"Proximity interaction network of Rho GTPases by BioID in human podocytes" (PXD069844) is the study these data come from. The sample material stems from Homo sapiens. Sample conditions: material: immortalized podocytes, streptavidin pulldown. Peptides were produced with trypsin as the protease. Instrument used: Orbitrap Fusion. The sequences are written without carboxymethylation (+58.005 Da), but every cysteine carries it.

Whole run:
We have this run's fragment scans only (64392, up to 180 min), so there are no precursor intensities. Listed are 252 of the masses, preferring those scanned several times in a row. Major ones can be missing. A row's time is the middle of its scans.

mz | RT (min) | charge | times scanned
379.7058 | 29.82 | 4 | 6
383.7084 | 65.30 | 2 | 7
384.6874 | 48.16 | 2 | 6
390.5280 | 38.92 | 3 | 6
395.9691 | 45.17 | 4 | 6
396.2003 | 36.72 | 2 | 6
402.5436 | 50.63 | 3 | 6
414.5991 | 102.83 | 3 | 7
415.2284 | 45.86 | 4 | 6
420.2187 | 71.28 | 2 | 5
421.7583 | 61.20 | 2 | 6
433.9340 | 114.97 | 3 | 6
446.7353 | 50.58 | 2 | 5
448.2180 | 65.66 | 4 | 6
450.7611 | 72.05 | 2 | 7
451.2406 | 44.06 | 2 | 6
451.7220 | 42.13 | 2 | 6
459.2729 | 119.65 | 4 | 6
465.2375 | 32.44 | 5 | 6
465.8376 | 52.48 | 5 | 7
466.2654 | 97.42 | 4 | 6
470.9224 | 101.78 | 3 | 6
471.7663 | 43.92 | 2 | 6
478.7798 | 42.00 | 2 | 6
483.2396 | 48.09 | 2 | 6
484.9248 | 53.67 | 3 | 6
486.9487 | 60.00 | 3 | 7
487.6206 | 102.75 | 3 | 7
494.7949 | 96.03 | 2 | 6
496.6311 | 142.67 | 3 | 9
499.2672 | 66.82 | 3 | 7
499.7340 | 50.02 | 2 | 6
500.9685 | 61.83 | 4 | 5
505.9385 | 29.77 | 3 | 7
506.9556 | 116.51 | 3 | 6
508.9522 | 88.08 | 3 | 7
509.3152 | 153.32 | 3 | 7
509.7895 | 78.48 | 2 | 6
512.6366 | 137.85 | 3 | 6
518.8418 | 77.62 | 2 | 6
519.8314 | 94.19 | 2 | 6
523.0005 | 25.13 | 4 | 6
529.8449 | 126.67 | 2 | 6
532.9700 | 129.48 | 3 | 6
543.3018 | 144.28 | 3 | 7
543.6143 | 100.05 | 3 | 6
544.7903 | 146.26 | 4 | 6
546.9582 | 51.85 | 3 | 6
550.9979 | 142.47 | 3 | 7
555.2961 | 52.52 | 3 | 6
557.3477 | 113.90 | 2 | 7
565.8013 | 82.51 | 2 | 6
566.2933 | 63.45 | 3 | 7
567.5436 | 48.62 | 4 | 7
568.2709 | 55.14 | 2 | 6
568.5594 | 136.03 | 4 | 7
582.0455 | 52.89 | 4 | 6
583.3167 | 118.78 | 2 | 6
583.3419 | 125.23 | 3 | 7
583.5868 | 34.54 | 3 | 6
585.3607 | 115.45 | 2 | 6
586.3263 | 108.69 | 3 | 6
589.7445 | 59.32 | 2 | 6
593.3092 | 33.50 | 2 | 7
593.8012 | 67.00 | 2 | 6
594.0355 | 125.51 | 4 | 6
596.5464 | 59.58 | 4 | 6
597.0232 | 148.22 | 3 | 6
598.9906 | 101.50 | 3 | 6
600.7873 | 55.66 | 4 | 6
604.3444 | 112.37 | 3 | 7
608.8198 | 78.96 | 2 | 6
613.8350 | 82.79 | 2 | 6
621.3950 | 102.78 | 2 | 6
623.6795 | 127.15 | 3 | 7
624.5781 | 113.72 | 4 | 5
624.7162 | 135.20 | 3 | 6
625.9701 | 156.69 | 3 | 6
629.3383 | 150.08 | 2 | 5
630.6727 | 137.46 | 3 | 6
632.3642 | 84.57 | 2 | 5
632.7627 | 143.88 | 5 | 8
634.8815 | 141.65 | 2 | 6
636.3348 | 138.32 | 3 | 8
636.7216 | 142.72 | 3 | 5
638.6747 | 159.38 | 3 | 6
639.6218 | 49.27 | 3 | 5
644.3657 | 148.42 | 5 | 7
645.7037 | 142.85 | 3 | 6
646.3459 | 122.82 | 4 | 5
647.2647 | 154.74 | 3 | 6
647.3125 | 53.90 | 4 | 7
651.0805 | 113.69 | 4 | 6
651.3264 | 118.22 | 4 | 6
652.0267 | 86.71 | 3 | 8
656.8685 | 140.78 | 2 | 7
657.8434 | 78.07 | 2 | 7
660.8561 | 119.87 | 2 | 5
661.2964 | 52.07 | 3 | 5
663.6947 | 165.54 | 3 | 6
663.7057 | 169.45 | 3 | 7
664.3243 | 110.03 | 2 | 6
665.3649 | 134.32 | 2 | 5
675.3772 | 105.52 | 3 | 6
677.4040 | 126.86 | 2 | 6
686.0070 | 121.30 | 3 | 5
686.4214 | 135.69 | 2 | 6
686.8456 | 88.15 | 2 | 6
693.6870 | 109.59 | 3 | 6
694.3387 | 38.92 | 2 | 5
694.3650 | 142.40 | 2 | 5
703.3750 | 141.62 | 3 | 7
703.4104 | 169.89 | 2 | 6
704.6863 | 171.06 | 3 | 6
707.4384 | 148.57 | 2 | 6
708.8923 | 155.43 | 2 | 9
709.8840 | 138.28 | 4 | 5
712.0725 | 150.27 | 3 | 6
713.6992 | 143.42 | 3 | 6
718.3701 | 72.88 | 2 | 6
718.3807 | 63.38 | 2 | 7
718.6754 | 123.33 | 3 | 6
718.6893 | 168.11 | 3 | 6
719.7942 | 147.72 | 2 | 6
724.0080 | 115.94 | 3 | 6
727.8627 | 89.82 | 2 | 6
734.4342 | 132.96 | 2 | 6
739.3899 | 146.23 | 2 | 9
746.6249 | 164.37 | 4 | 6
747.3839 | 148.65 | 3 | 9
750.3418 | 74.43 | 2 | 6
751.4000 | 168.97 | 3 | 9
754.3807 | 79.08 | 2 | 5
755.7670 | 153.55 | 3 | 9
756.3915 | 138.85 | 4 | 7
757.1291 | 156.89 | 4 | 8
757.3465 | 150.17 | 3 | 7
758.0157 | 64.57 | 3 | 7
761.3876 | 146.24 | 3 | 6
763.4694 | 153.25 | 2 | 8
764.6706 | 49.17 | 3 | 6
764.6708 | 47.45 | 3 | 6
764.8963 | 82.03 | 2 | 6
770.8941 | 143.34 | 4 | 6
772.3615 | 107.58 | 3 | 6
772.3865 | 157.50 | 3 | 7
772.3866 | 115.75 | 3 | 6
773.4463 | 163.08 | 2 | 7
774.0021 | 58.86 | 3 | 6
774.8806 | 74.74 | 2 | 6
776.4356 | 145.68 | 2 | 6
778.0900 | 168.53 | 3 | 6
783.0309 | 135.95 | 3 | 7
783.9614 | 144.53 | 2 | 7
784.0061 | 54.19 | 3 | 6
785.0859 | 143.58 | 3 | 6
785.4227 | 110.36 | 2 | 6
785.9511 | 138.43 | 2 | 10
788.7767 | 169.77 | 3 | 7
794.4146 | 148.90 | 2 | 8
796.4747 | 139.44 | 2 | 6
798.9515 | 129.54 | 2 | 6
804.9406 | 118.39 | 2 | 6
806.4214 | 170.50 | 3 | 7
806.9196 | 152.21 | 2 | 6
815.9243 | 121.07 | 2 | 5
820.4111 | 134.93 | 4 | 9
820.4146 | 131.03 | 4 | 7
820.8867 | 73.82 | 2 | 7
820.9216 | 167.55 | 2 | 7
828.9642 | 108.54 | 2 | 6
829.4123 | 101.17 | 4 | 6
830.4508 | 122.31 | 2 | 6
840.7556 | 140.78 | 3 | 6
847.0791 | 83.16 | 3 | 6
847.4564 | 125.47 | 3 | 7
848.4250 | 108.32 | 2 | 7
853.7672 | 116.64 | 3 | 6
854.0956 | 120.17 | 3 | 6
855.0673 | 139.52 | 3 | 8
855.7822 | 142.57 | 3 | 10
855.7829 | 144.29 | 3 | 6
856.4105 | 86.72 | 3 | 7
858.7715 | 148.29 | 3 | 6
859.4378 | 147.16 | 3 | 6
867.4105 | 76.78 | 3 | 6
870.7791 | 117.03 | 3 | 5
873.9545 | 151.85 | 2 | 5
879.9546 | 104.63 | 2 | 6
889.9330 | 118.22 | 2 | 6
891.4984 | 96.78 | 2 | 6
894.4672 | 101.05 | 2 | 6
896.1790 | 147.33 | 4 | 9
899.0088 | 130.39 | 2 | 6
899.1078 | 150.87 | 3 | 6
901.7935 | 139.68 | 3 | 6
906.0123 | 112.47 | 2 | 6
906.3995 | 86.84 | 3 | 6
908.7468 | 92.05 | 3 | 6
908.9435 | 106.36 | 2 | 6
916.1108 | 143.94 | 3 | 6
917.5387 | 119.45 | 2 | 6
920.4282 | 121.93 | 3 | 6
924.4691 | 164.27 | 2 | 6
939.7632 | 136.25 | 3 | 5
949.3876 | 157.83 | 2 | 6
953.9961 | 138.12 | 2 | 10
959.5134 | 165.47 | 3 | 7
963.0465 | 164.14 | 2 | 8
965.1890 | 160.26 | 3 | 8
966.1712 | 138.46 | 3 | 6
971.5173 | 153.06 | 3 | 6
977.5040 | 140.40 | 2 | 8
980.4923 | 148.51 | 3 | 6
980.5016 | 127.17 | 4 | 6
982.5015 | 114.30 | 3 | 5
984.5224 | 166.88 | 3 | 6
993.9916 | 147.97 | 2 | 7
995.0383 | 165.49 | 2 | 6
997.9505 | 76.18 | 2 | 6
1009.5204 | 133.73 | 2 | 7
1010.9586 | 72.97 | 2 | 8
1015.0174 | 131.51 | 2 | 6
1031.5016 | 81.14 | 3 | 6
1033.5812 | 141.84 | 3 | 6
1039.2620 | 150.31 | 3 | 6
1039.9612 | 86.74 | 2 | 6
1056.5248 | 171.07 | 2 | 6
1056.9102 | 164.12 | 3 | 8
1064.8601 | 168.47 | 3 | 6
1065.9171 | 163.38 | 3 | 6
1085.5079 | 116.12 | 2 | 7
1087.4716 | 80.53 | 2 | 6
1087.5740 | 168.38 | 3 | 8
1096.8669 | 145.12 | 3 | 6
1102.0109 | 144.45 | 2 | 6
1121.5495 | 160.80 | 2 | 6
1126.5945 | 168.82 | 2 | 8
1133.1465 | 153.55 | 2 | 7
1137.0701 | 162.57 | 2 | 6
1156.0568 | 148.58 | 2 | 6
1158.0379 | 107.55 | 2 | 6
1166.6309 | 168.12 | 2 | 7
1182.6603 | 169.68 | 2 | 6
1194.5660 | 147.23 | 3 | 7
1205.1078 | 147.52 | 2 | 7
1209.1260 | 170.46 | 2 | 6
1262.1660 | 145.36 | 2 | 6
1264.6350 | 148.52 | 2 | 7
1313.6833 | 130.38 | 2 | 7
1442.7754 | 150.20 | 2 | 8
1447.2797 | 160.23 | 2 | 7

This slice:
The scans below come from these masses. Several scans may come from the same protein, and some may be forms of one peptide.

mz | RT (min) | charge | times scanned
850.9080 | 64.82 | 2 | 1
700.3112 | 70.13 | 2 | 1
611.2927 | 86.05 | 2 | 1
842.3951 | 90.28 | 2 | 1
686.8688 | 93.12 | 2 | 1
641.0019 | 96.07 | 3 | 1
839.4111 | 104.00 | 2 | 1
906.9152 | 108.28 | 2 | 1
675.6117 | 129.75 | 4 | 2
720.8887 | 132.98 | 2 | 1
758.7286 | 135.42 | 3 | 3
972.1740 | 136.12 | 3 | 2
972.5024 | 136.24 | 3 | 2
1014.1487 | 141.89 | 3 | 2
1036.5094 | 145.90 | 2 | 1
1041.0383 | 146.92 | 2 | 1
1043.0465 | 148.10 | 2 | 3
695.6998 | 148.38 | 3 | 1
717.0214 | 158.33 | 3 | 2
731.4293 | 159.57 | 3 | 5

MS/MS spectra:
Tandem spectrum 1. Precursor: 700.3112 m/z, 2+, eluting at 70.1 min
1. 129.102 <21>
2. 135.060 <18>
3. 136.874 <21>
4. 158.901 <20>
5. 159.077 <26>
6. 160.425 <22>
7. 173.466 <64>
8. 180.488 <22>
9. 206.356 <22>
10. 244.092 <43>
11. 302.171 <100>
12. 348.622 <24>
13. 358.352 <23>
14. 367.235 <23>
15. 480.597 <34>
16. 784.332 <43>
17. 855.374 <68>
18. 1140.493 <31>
Assignments:
| m/z | ion |
|---|---|
| 784.33 | y6 |
| 855.37 | y7 |
| 1140.49 | y10 |
| 159.08 | b2 |
Peptide call: TGTGDIATCYSPR
ID confidence: fairly confident

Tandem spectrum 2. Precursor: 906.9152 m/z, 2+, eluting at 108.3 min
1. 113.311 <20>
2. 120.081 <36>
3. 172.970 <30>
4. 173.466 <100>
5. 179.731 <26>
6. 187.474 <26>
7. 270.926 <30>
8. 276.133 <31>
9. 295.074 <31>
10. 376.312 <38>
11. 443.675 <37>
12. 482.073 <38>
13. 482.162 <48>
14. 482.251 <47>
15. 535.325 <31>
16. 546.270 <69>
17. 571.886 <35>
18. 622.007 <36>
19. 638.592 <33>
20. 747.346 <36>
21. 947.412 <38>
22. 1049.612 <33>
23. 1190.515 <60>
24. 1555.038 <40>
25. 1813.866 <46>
Assignments:
| m/z | ion |
|---|---|
| 546.27 | y4 |
| 747.35 | y6 |
| 947.41 | y8 |
| 1190.52 | y10 |
| 276.13 | b2 |
| 120.08 | Imm-F |
Peptide call: FQTFVQDAESNPLCR
ID confidence: fairly confident

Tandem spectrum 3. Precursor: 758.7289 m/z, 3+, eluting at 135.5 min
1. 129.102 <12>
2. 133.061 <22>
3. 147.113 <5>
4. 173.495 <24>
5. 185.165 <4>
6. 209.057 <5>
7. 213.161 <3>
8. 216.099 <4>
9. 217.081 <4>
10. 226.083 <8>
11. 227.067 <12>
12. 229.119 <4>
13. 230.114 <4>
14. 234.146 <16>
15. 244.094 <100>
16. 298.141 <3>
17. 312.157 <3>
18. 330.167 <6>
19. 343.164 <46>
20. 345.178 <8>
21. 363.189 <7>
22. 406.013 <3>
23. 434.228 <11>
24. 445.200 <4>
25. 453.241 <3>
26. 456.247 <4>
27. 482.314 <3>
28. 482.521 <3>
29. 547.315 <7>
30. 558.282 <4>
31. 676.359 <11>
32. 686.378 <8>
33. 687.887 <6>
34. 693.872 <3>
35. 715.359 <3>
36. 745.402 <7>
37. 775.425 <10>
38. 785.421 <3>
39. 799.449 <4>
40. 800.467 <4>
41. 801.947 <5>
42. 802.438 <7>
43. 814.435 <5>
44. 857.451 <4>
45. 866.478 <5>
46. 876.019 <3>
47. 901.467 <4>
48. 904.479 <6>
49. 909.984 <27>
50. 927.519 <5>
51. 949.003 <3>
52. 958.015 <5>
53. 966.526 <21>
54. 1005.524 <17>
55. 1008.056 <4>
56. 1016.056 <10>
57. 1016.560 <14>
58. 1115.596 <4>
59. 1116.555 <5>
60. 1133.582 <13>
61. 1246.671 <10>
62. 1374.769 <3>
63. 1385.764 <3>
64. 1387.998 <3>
Assignments:
| m/z | ion |
|---|---|
| 147.11 | y1 |
| 234.15 | y2 |
| 363.19 | y3 |
| 434.23 | y4 |
| 547.32 | y5 |
| 676.36 | y6 |
| 775.43 | y7 |
| 904.48 | y8 |
| 1005.52 | y9 |
| 1133.58 | y10 |
| 1246.67 | y11 |
| 1374.77 | y12 |
| 687.89 | y12^2 |
| 745.40 | y13^2 |
| 801.95 | y14^2 |
| 866.48 | y15^2 |
| 909.98 | y16^2 |
| 966.53 | y17^2 |
| 1016.06 | y18^2 |
| 244.09 | b2 |
| 343.16 | b3 |
| 456.25 | b4 |
| 785.42 | b7 |
| 129.10 | y1-18 |
| 345.18 | y3-18 |
| 330.17 | y6-17^2 |
| 1116.56 | y10-17 |
| 558.28 | y10-18^2 |
| 857.45 | y15-18^2 |
| 901.47 | y16-17^2 |
| 958.02 | y17-17^2 |
| 226.08 | b2-18 |
| 227.07 | b2-17 |
| 216.10 | a2 |
| 185.17 | VI-28 internal |
| 213.16 | VI internal |
| 229.12 | LD internal |
| 230.11 | QT internal |
| 445.20 | SELD internal |
| 1016.56 | y18^2 13C |
Peptide call: DQVISELDKLQTEVELAESK
ID confidence: confident

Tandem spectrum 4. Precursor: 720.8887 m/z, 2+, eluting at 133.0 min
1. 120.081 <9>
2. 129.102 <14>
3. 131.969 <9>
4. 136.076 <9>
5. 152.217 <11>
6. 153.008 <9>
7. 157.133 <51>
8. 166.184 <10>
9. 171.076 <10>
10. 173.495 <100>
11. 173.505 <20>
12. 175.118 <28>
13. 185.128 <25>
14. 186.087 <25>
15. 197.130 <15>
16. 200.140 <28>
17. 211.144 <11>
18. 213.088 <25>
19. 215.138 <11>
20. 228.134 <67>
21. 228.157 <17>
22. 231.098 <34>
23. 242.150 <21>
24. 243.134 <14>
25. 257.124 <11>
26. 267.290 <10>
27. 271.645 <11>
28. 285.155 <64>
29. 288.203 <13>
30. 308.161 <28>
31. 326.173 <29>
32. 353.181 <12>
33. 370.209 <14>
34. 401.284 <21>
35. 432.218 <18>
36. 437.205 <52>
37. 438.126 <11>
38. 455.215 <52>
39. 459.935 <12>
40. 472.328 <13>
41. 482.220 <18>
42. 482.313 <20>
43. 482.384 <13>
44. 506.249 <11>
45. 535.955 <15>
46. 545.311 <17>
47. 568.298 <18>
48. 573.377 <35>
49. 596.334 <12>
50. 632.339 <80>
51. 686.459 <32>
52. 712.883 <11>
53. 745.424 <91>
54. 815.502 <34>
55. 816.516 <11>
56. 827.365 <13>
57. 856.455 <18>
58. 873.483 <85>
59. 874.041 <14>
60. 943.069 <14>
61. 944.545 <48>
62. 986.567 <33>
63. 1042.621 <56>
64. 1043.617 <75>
Assignments:
| m/z | ion |
|---|---|
| 175.12 | y1 |
| 432.22 | y3 |
| 545.31 | y4 |
| 632.34 | y5 |
| 745.42 | y6 |
| 873.48 | y7 |
| 986.57 | y8 |
| 326.17 | b3 |
| 455.22 | b4 |
| 568.30 | b5 |
| 856.46 | y7-17 |
| 308.16 | b3-18 |
| 437.21 | b4-18 |
| 197.13 | a2 |
Peptide call: [Gln->pyro-Glu]-QLTELQLSLQER
ID confidence: confident

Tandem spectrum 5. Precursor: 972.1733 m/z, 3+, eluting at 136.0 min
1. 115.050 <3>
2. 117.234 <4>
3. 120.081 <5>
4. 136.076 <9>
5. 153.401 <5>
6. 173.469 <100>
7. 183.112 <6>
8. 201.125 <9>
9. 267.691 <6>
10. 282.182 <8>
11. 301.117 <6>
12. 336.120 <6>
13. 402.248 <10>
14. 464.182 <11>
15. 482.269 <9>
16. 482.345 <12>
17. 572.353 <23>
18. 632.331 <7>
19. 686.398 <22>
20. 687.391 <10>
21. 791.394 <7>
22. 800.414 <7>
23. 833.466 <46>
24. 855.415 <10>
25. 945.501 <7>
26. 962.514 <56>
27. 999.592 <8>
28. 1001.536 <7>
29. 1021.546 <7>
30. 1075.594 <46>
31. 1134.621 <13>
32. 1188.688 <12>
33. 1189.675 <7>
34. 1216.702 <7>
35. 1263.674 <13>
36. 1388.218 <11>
Assignments:
| m/z | ion |
|---|---|
| 402.25 | y3 |
| 572.35 | y5 |
| 686.40 | y6 |
| 833.47 | y7 |
| 962.51 | y8 |
| 1075.59 | y9 |
| 1188.69 | y10 |
| 201.13 | b2 |
| 1021.55 | b11 |
| 1134.62 | b12 |
| 1263.67 | b13 |
| 183.11 | b2-18 |
| 282.18 | b3-18 |
| 855.42 | b17-17^2 |
| 301.12 | GDQ internal |
| 336.12 | YGD internal |
| 464.18 | YGDQ internal |
| 120.08 | Imm-F |
| 136.08 | Imm-Y |
Peptide call: VTVGSIAHQAGLEYGDQLLEFNGINLR
ID confidence: fairly confident

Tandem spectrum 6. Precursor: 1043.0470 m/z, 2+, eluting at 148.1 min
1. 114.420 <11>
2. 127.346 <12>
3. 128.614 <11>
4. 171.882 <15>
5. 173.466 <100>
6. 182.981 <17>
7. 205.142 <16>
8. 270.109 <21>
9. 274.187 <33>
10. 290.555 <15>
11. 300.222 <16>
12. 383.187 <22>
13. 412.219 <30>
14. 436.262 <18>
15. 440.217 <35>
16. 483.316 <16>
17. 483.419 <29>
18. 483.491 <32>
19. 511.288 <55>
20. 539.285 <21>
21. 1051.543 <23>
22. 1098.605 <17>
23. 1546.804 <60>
Assignments:
| m/z | ion |
|---|---|
| 274.19 | y2 |
| 1051.54 | y9 |
| 1546.80 | y14 |
| 270.11 | b3 |
| 440.22 | b5 |
| 539.29 | b6 |
| 412.22 | a5 |
| 511.29 | a6 |
Peptide call: GPDGLVPGDLILEYGSLDVR
ID confidence: fairly confident

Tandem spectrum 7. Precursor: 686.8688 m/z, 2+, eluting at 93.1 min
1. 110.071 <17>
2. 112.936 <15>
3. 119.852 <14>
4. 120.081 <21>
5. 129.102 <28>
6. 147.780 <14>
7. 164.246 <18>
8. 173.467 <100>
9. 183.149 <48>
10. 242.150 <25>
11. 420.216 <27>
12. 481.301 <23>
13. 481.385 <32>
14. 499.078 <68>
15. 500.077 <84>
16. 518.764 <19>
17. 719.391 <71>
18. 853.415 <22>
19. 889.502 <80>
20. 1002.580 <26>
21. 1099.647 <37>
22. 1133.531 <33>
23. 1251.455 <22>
Assignments:
| m/z | ion |
|---|---|
| 420.22 | y4 |
| 719.39 | y7 |
| 889.50 | y9 |
| 1002.58 | y10 |
| 1099.65 | y11 |
| 129.10 | y1-18 |
Peptide call: GSEPLGISIVSGEK
ID confidence: fairly confident

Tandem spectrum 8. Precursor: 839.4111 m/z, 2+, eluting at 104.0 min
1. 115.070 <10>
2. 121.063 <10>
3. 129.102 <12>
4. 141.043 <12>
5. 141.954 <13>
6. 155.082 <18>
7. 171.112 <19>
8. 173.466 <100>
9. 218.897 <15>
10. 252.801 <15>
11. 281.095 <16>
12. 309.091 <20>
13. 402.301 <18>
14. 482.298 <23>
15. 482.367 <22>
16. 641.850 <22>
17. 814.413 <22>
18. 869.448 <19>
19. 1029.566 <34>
Assignments:
| m/z | ion |
|---|---|
| 1029.57 | y9 |
| 641.85 | y12^2 |
| 309.09 | b2 |
| 129.10 | y1-18 |
| 281.10 | a2 |
Peptide call: CFSPGVIEVQEVQGK
ID confidence: tentative

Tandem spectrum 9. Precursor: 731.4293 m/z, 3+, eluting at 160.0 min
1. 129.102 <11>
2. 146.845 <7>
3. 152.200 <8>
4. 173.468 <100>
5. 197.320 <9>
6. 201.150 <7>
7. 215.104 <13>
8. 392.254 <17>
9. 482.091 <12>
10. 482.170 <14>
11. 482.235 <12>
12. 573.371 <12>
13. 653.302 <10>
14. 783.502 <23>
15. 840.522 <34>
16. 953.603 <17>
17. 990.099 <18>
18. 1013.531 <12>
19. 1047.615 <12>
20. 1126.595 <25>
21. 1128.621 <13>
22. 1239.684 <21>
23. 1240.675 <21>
Assignments:
| m/z | ion |
|---|---|
| 783.50 | y7 |
| 392.25 | y7^2 |
| 840.52 | y8 |
| 953.60 | y9 |
| 215.10 | b2 |
| 1126.60 | b10 |
| 1239.68 | b11 |
| 129.10 | y1-18 |
Peptide call: VDCTALRPVLILGPLLDVVK
ID confidence: fairly confident

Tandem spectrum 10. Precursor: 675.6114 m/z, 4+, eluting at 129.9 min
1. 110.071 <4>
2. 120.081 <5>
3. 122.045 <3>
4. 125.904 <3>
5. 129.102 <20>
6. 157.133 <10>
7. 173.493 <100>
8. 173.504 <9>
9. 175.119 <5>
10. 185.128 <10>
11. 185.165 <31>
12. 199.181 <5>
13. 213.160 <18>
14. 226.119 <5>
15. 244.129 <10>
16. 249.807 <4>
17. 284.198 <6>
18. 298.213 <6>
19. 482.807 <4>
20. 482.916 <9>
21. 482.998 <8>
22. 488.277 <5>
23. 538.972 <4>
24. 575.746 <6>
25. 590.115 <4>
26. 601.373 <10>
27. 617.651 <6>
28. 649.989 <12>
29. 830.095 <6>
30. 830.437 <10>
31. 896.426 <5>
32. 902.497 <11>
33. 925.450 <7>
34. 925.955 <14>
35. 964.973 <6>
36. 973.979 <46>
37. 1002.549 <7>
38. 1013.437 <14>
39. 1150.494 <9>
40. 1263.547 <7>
Assignments:
| m/z | ion |
|---|---|
| 175.12 | y1 |
| 1013.44 | y8 |
| 1150.49 | y9 |
| 575.75 | y9^2 |
| 925.45 | y15^2 |
| 973.98 | y16^2 |
| 213.16 | b2 |
| 284.20 | b3 |
| 964.97 | y16-18^2 |
| 185.17 | a2 |
| 298.21 | LAL internal |
| 110.07 | Imm-H |
| 120.08 | Imm-F |
| 925.96 | y15^2 13C |
Peptide call: VLALLDKPPFLTQLHSCFQTVDR
ID confidence: fairly confident

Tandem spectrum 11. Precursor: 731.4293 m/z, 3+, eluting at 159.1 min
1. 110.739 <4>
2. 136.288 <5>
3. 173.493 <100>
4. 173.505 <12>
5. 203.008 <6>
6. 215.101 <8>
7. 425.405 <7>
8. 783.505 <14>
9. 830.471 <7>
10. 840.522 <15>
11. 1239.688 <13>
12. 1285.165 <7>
The same precursor as scan 9. Shared peaks include scan 9's b2, b11, y7 and y8.
Assignments:
| m/z | ion |
|---|---|
| 783.51 | y7 |
| 840.52 | y8 |
| 215.10 | b2 |
| 1239.69 | b11 |
Peptide call: VDCTALRPVLILGPLLDVVK
ID confidence: tentative

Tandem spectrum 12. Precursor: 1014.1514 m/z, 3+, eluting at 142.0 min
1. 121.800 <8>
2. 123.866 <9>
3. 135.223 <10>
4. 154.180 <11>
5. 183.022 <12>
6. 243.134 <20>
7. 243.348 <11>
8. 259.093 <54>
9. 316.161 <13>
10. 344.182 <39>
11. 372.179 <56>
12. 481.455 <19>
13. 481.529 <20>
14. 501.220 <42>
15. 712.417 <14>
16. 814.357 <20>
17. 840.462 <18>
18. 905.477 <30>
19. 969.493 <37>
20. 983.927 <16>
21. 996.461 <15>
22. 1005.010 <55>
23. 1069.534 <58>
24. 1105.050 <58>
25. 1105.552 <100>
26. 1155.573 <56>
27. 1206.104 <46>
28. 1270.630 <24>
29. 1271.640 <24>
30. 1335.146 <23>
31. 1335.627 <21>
Assignments:
| m/z | ion |
|---|---|
| 840.46 | y14^2 |
| 969.49 | y16^2 |
| 1005.01 | y17^2 |
| 1069.53 | y18^2 |
| 1105.05 | y19^2 |
| 1155.57 | y20^2 |
| 1206.10 | y21^2 |
| 1270.63 | y22^2 |
| 1335.15 | y23^2 |
| 259.09 | b2 |
| 372.18 | b3 |
| 501.22 | b4 |
| 814.36 | b7-18 |
| 344.18 | a3 |
| 243.13 | EL internal |
| 1105.55 | y19^2 13C |
Peptide call: [Formyl]-TELEETTAEAEEEIQALTAHRDEIQR
ID confidence: tentative

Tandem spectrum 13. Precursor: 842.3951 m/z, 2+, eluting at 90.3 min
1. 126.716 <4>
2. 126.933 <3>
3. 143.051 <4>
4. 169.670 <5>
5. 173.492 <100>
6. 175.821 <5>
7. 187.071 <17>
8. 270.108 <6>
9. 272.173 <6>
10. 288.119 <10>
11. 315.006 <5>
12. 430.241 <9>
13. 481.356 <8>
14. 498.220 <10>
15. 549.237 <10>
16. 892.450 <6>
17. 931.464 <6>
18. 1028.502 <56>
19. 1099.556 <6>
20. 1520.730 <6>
Assignments:
| m/z | ion |
|---|---|
| 272.17 | y2 |
| 430.24 | y4 |
| 931.46 | y9 |
| 1028.50 | y10 |
| 1099.56 | y11 |
| 498.22 | b5 |
| 270.11 | PGD internal |
| 288.12 | GET internal |
Peptide call: [Gln->pyro-Glu]-QVGETSAPGDTLDGTPR
ID confidence: fairly confident

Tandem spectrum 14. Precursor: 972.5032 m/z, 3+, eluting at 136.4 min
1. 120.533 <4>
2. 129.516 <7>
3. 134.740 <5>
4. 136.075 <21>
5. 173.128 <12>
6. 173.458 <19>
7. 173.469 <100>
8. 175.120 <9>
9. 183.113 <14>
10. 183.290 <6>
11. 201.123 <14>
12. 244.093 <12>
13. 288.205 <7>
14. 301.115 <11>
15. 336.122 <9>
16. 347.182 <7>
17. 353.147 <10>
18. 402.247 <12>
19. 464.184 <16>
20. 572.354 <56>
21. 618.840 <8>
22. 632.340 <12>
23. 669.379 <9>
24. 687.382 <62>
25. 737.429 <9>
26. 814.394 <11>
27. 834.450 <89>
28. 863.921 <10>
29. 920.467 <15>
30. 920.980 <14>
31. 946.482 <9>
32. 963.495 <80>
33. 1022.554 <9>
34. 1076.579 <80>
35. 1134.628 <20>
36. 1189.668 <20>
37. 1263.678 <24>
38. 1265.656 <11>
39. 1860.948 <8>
Relative to scan 5, the neutral mass is about 0.99 Da heavier. Shared peaks include scan 5's b2, b12, b13, y3 and y5. Shifted by that mass: scan 5's y6 to 687.38, y7 to 834.45, y8 to 963.50, y9 to 1076.58, y10 to 1189.67.
Assignments:
| m/z | ion |
|---|---|
| 175.12 | y1 |
| 288.21 | y2 |
| 402.25 | y3 |
| 572.35 | y5 |
| 687.38 | y6 |
| 834.45 | y7 |
| 963.50 | y8 |
| 1076.58 | y9 |
| 1189.67 | y10 |
| 201.12 | b2 |
| 1134.63 | b12 |
| 1263.68 | b13 |
| 632.34 | b13^2 |
| 863.92 | b17^2 |
| 920.47 | b18^2 |
| 183.11 | b2-18 |
| 173.13 | a2 |
| 244.09 | DQ internal |
| 301.12 | GDQ internal |
| 336.12 | YGD internal |
| 136.08 | Imm-Y |
Peptide call: VTVGSIAHQAGLEYGDQLLEFN[Deamidated]GINLR
ID confidence: fairly confident

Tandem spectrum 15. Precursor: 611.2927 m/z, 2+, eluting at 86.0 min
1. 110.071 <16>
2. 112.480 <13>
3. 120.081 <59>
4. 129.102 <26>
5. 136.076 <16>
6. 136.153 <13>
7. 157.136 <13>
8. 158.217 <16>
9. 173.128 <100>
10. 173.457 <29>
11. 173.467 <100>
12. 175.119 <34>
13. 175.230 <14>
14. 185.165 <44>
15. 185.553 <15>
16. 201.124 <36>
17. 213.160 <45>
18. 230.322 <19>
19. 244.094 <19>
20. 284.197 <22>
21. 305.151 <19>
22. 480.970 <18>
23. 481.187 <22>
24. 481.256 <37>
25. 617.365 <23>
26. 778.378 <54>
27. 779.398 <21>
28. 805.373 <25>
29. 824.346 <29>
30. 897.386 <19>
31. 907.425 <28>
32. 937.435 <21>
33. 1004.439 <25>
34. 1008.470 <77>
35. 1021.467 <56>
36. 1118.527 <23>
Assignments:
| m/z | ion |
|---|---|
| 175.12 | y1 |
| 617.37 | y5 |
| 778.38 | y6 |
| 907.43 | y7 |
| 1021.47 | y8 |
| 201.12 | b2 |
| 1004.44 | y8-17 |
| 173.13 | a2 |
Peptide call: SLNECESLLR
ID confidence: confident

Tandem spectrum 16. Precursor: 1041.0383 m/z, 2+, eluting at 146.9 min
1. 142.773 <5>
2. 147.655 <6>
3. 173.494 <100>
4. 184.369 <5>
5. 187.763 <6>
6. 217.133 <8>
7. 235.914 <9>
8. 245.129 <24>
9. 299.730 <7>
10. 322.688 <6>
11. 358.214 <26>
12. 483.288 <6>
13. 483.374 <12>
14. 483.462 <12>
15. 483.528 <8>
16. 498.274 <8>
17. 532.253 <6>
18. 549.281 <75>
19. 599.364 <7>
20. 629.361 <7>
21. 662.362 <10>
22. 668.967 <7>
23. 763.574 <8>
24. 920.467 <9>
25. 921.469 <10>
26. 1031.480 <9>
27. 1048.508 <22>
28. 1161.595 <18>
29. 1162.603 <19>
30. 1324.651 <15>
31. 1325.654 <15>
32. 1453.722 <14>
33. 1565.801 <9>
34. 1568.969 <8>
Assignments:
| m/z | ion |
|---|---|
| 549.28 | y4 |
| 662.36 | y5 |
| 1048.51 | y8 |
| 1161.60 | y9 |
| 1324.65 | y10 |
| 1565.80 | y12 |
| 629.36 | b6 |
| 532.25 | y4-17 |
| 1031.48 | y8-17 |
| 498.27 | b5-18 |
| 358.21 | PFL internal |
| 1162.60 | y9 13C |
| 1325.65 | y10 13C |
Peptide call: ASPFLLQYIQEEIPNYR
ID confidence: fairly confident

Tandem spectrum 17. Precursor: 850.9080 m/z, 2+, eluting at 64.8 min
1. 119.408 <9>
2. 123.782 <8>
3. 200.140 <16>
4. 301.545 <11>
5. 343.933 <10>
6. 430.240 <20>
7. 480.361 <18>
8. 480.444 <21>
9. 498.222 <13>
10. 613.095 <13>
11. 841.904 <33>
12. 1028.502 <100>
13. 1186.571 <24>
Assignments:
| m/z | ion |
|---|---|
| 430.24 | y4 |
| 1028.50 | y10 |
| 1186.57 | y12 |
| 498.22 | b5-17 |
| 200.14 | a2 |
| 841.90 | p-18^2 |
Peptide call: QVGETSAPGDTLDGTPR
ID confidence: tentative

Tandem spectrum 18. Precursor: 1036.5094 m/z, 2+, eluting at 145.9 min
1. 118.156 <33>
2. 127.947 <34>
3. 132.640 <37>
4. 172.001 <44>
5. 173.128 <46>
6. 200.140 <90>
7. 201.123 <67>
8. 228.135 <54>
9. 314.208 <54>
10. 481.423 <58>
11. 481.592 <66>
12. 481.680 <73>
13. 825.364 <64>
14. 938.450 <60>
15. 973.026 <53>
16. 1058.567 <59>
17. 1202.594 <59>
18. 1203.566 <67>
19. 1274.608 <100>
Assignments:
| m/z | ion |
|---|---|
| 825.36 | y7 |
| 938.45 | y8 |
| 201.12 | b2 |
| 314.21 | b3 |
| 173.13 | a2 |
Peptide call: SLLEQDLATYITECSSLK
ID confidence: tentative

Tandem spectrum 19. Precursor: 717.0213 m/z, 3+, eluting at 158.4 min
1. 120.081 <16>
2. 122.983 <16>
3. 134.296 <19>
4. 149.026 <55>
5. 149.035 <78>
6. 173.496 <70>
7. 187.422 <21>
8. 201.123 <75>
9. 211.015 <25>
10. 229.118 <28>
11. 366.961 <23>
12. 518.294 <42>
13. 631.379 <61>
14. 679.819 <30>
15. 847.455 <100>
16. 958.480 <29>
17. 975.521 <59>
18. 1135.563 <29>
Assignments:
| m/z | ion |
|---|---|
| 518.29 | y4 |
| 631.38 | y5 |
| 847.46 | y7 |
| 975.52 | y8 |
| 229.12 | b2 |
| 958.48 | y8-17 |
| 201.12 | a2 |
Peptide call: DLQWEM[Oxidation]ELLQSELTELR
ID confidence: fairly confident

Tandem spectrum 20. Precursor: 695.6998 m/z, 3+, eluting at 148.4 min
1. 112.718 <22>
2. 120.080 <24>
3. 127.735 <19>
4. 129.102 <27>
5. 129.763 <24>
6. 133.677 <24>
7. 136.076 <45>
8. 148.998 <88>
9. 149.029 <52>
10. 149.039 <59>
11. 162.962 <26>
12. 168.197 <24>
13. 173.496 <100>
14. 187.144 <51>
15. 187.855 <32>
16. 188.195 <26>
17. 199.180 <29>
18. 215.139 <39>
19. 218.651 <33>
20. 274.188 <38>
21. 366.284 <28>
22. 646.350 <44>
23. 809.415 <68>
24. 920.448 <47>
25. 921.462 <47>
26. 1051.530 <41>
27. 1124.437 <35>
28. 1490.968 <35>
Assignments:
| m/z | ion |
|---|---|
| 274.19 | y2 |
| 646.35 | y6 |
| 809.42 | y7 |
| 1051.53 | y9 |
| 921.46 | b10 |
| 920.45 | y8-18 |
| 136.08 | Imm-Y |
Peptide call: GPDGLVPGDLILEYGSLDVR
ID confidence: fairly confident

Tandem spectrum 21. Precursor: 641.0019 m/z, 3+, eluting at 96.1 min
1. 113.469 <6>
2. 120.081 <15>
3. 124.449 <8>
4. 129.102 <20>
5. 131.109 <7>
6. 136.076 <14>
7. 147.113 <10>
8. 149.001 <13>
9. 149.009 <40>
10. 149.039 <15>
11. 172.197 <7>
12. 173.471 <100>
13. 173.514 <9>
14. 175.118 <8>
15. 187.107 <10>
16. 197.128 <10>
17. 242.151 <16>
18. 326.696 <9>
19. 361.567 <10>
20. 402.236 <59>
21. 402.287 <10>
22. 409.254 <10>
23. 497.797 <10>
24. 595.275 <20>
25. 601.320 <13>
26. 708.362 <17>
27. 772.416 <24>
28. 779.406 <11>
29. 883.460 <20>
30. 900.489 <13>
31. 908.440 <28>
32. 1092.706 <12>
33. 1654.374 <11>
Assignments:
| m/z | ion |
|---|---|
| 147.11 | y1 |
| 402.24 | y4 |
| 772.42 | y7 |
| 900.49 | y8 |
| 595.28 | b5 |
| 708.36 | b6 |
| 779.41 | b7 |
| 908.44 | b8 |
| 129.10 | y1-18 |
| 883.46 | y8-17 |
| 136.08 | Imm-Y |
Peptide call: KYSDTIAELQELQPSAK
ID confidence: confident

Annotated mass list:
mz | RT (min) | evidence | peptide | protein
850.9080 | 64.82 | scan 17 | QVGETSAPGDTLDGTPR (uncertain) | ARHGEF12, if the peptide is right
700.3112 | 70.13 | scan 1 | TGTGDIATCYSPR | ARHGEF12
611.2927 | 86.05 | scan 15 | SLNECESLLR | DLG5
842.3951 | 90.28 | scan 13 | [Gln->pyro-Glu]-QVGETSAPGDTLDGTPR | ARHGEF12
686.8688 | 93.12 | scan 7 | GSEPLGISIVSGEK | DLG5
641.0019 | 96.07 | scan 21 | KYSDTIAELQELQPSAK | CIT
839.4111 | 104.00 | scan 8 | CFSPGVIEVQEVQGK (uncertain) | POLR1C, if the peptide is right
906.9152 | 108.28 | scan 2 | FQTFVQDAESNPLCR | ARHGEF12
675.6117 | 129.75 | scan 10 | VLALLDKPPFLTQLHSCFQTVDR | PRKCA
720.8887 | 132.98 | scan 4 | [Gln->pyro-Glu]-QLTELQLSLQER | CIT
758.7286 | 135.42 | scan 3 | DQVISELDKLQTEVELAESK | DLG5
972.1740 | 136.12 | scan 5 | VTVGSIAHQAGLEYGDQLLEFNGINLR | DLG5
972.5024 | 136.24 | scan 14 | VTVGSIAHQAGLEYGDQLLEFN[Deamidated]GINLR | DLG5
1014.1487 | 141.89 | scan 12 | [Formyl]-TELEETTAEAEEEIQALTAHRDEIQR (only a guess) | CIT, if the peptide is right
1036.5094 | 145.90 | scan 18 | SLLEQDLATYITECSSLK (uncertain) | CIT, if the peptide is right
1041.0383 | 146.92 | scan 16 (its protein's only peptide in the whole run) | ASPFLLQYIQEEIPNYR | PRPSAP1 (rests on one peptide)
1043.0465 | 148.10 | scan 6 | GPDGLVPGDLILEYGSLDVR | DLG5
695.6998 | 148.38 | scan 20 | GPDGLVPGDLILEYGSLDVR | DLG5
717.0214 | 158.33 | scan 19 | DLQWEM[Oxidation]ELLQSELTELR | DLG5
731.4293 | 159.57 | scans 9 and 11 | VDCTALRPVLILGPLLDVVK | DLG5

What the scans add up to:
- Scans 1, 2 and 13: 3 peptides of Rho guanine nucleotide exchange factor 12 (ARHGEF12, Q9NZN5). These scans cover residues 689-705, 908-922 and 1317-1329 of its 1544 residues. Scan 17 may belong here too.
- Scans 3, 5, 6, 7, 9, 14, 15, 19 and 20: 7 peptides of Disks large homolog 5 (DLG5, Q8TDM6). These scans cover residues 392-408, 440-459, 773-782, 1356-1369, 1377-1403, 1537-1556 and 1734-1753 of its 1919 residues. Scan 11 may belong here too.
- Scans 4 and 21: 2 peptides of Citron Rho-interacting kinase (CIT, O14578). These scans cover residues 79-95 and 875-886 of its 2027 residues. Scans 12 and 18 may belong here too.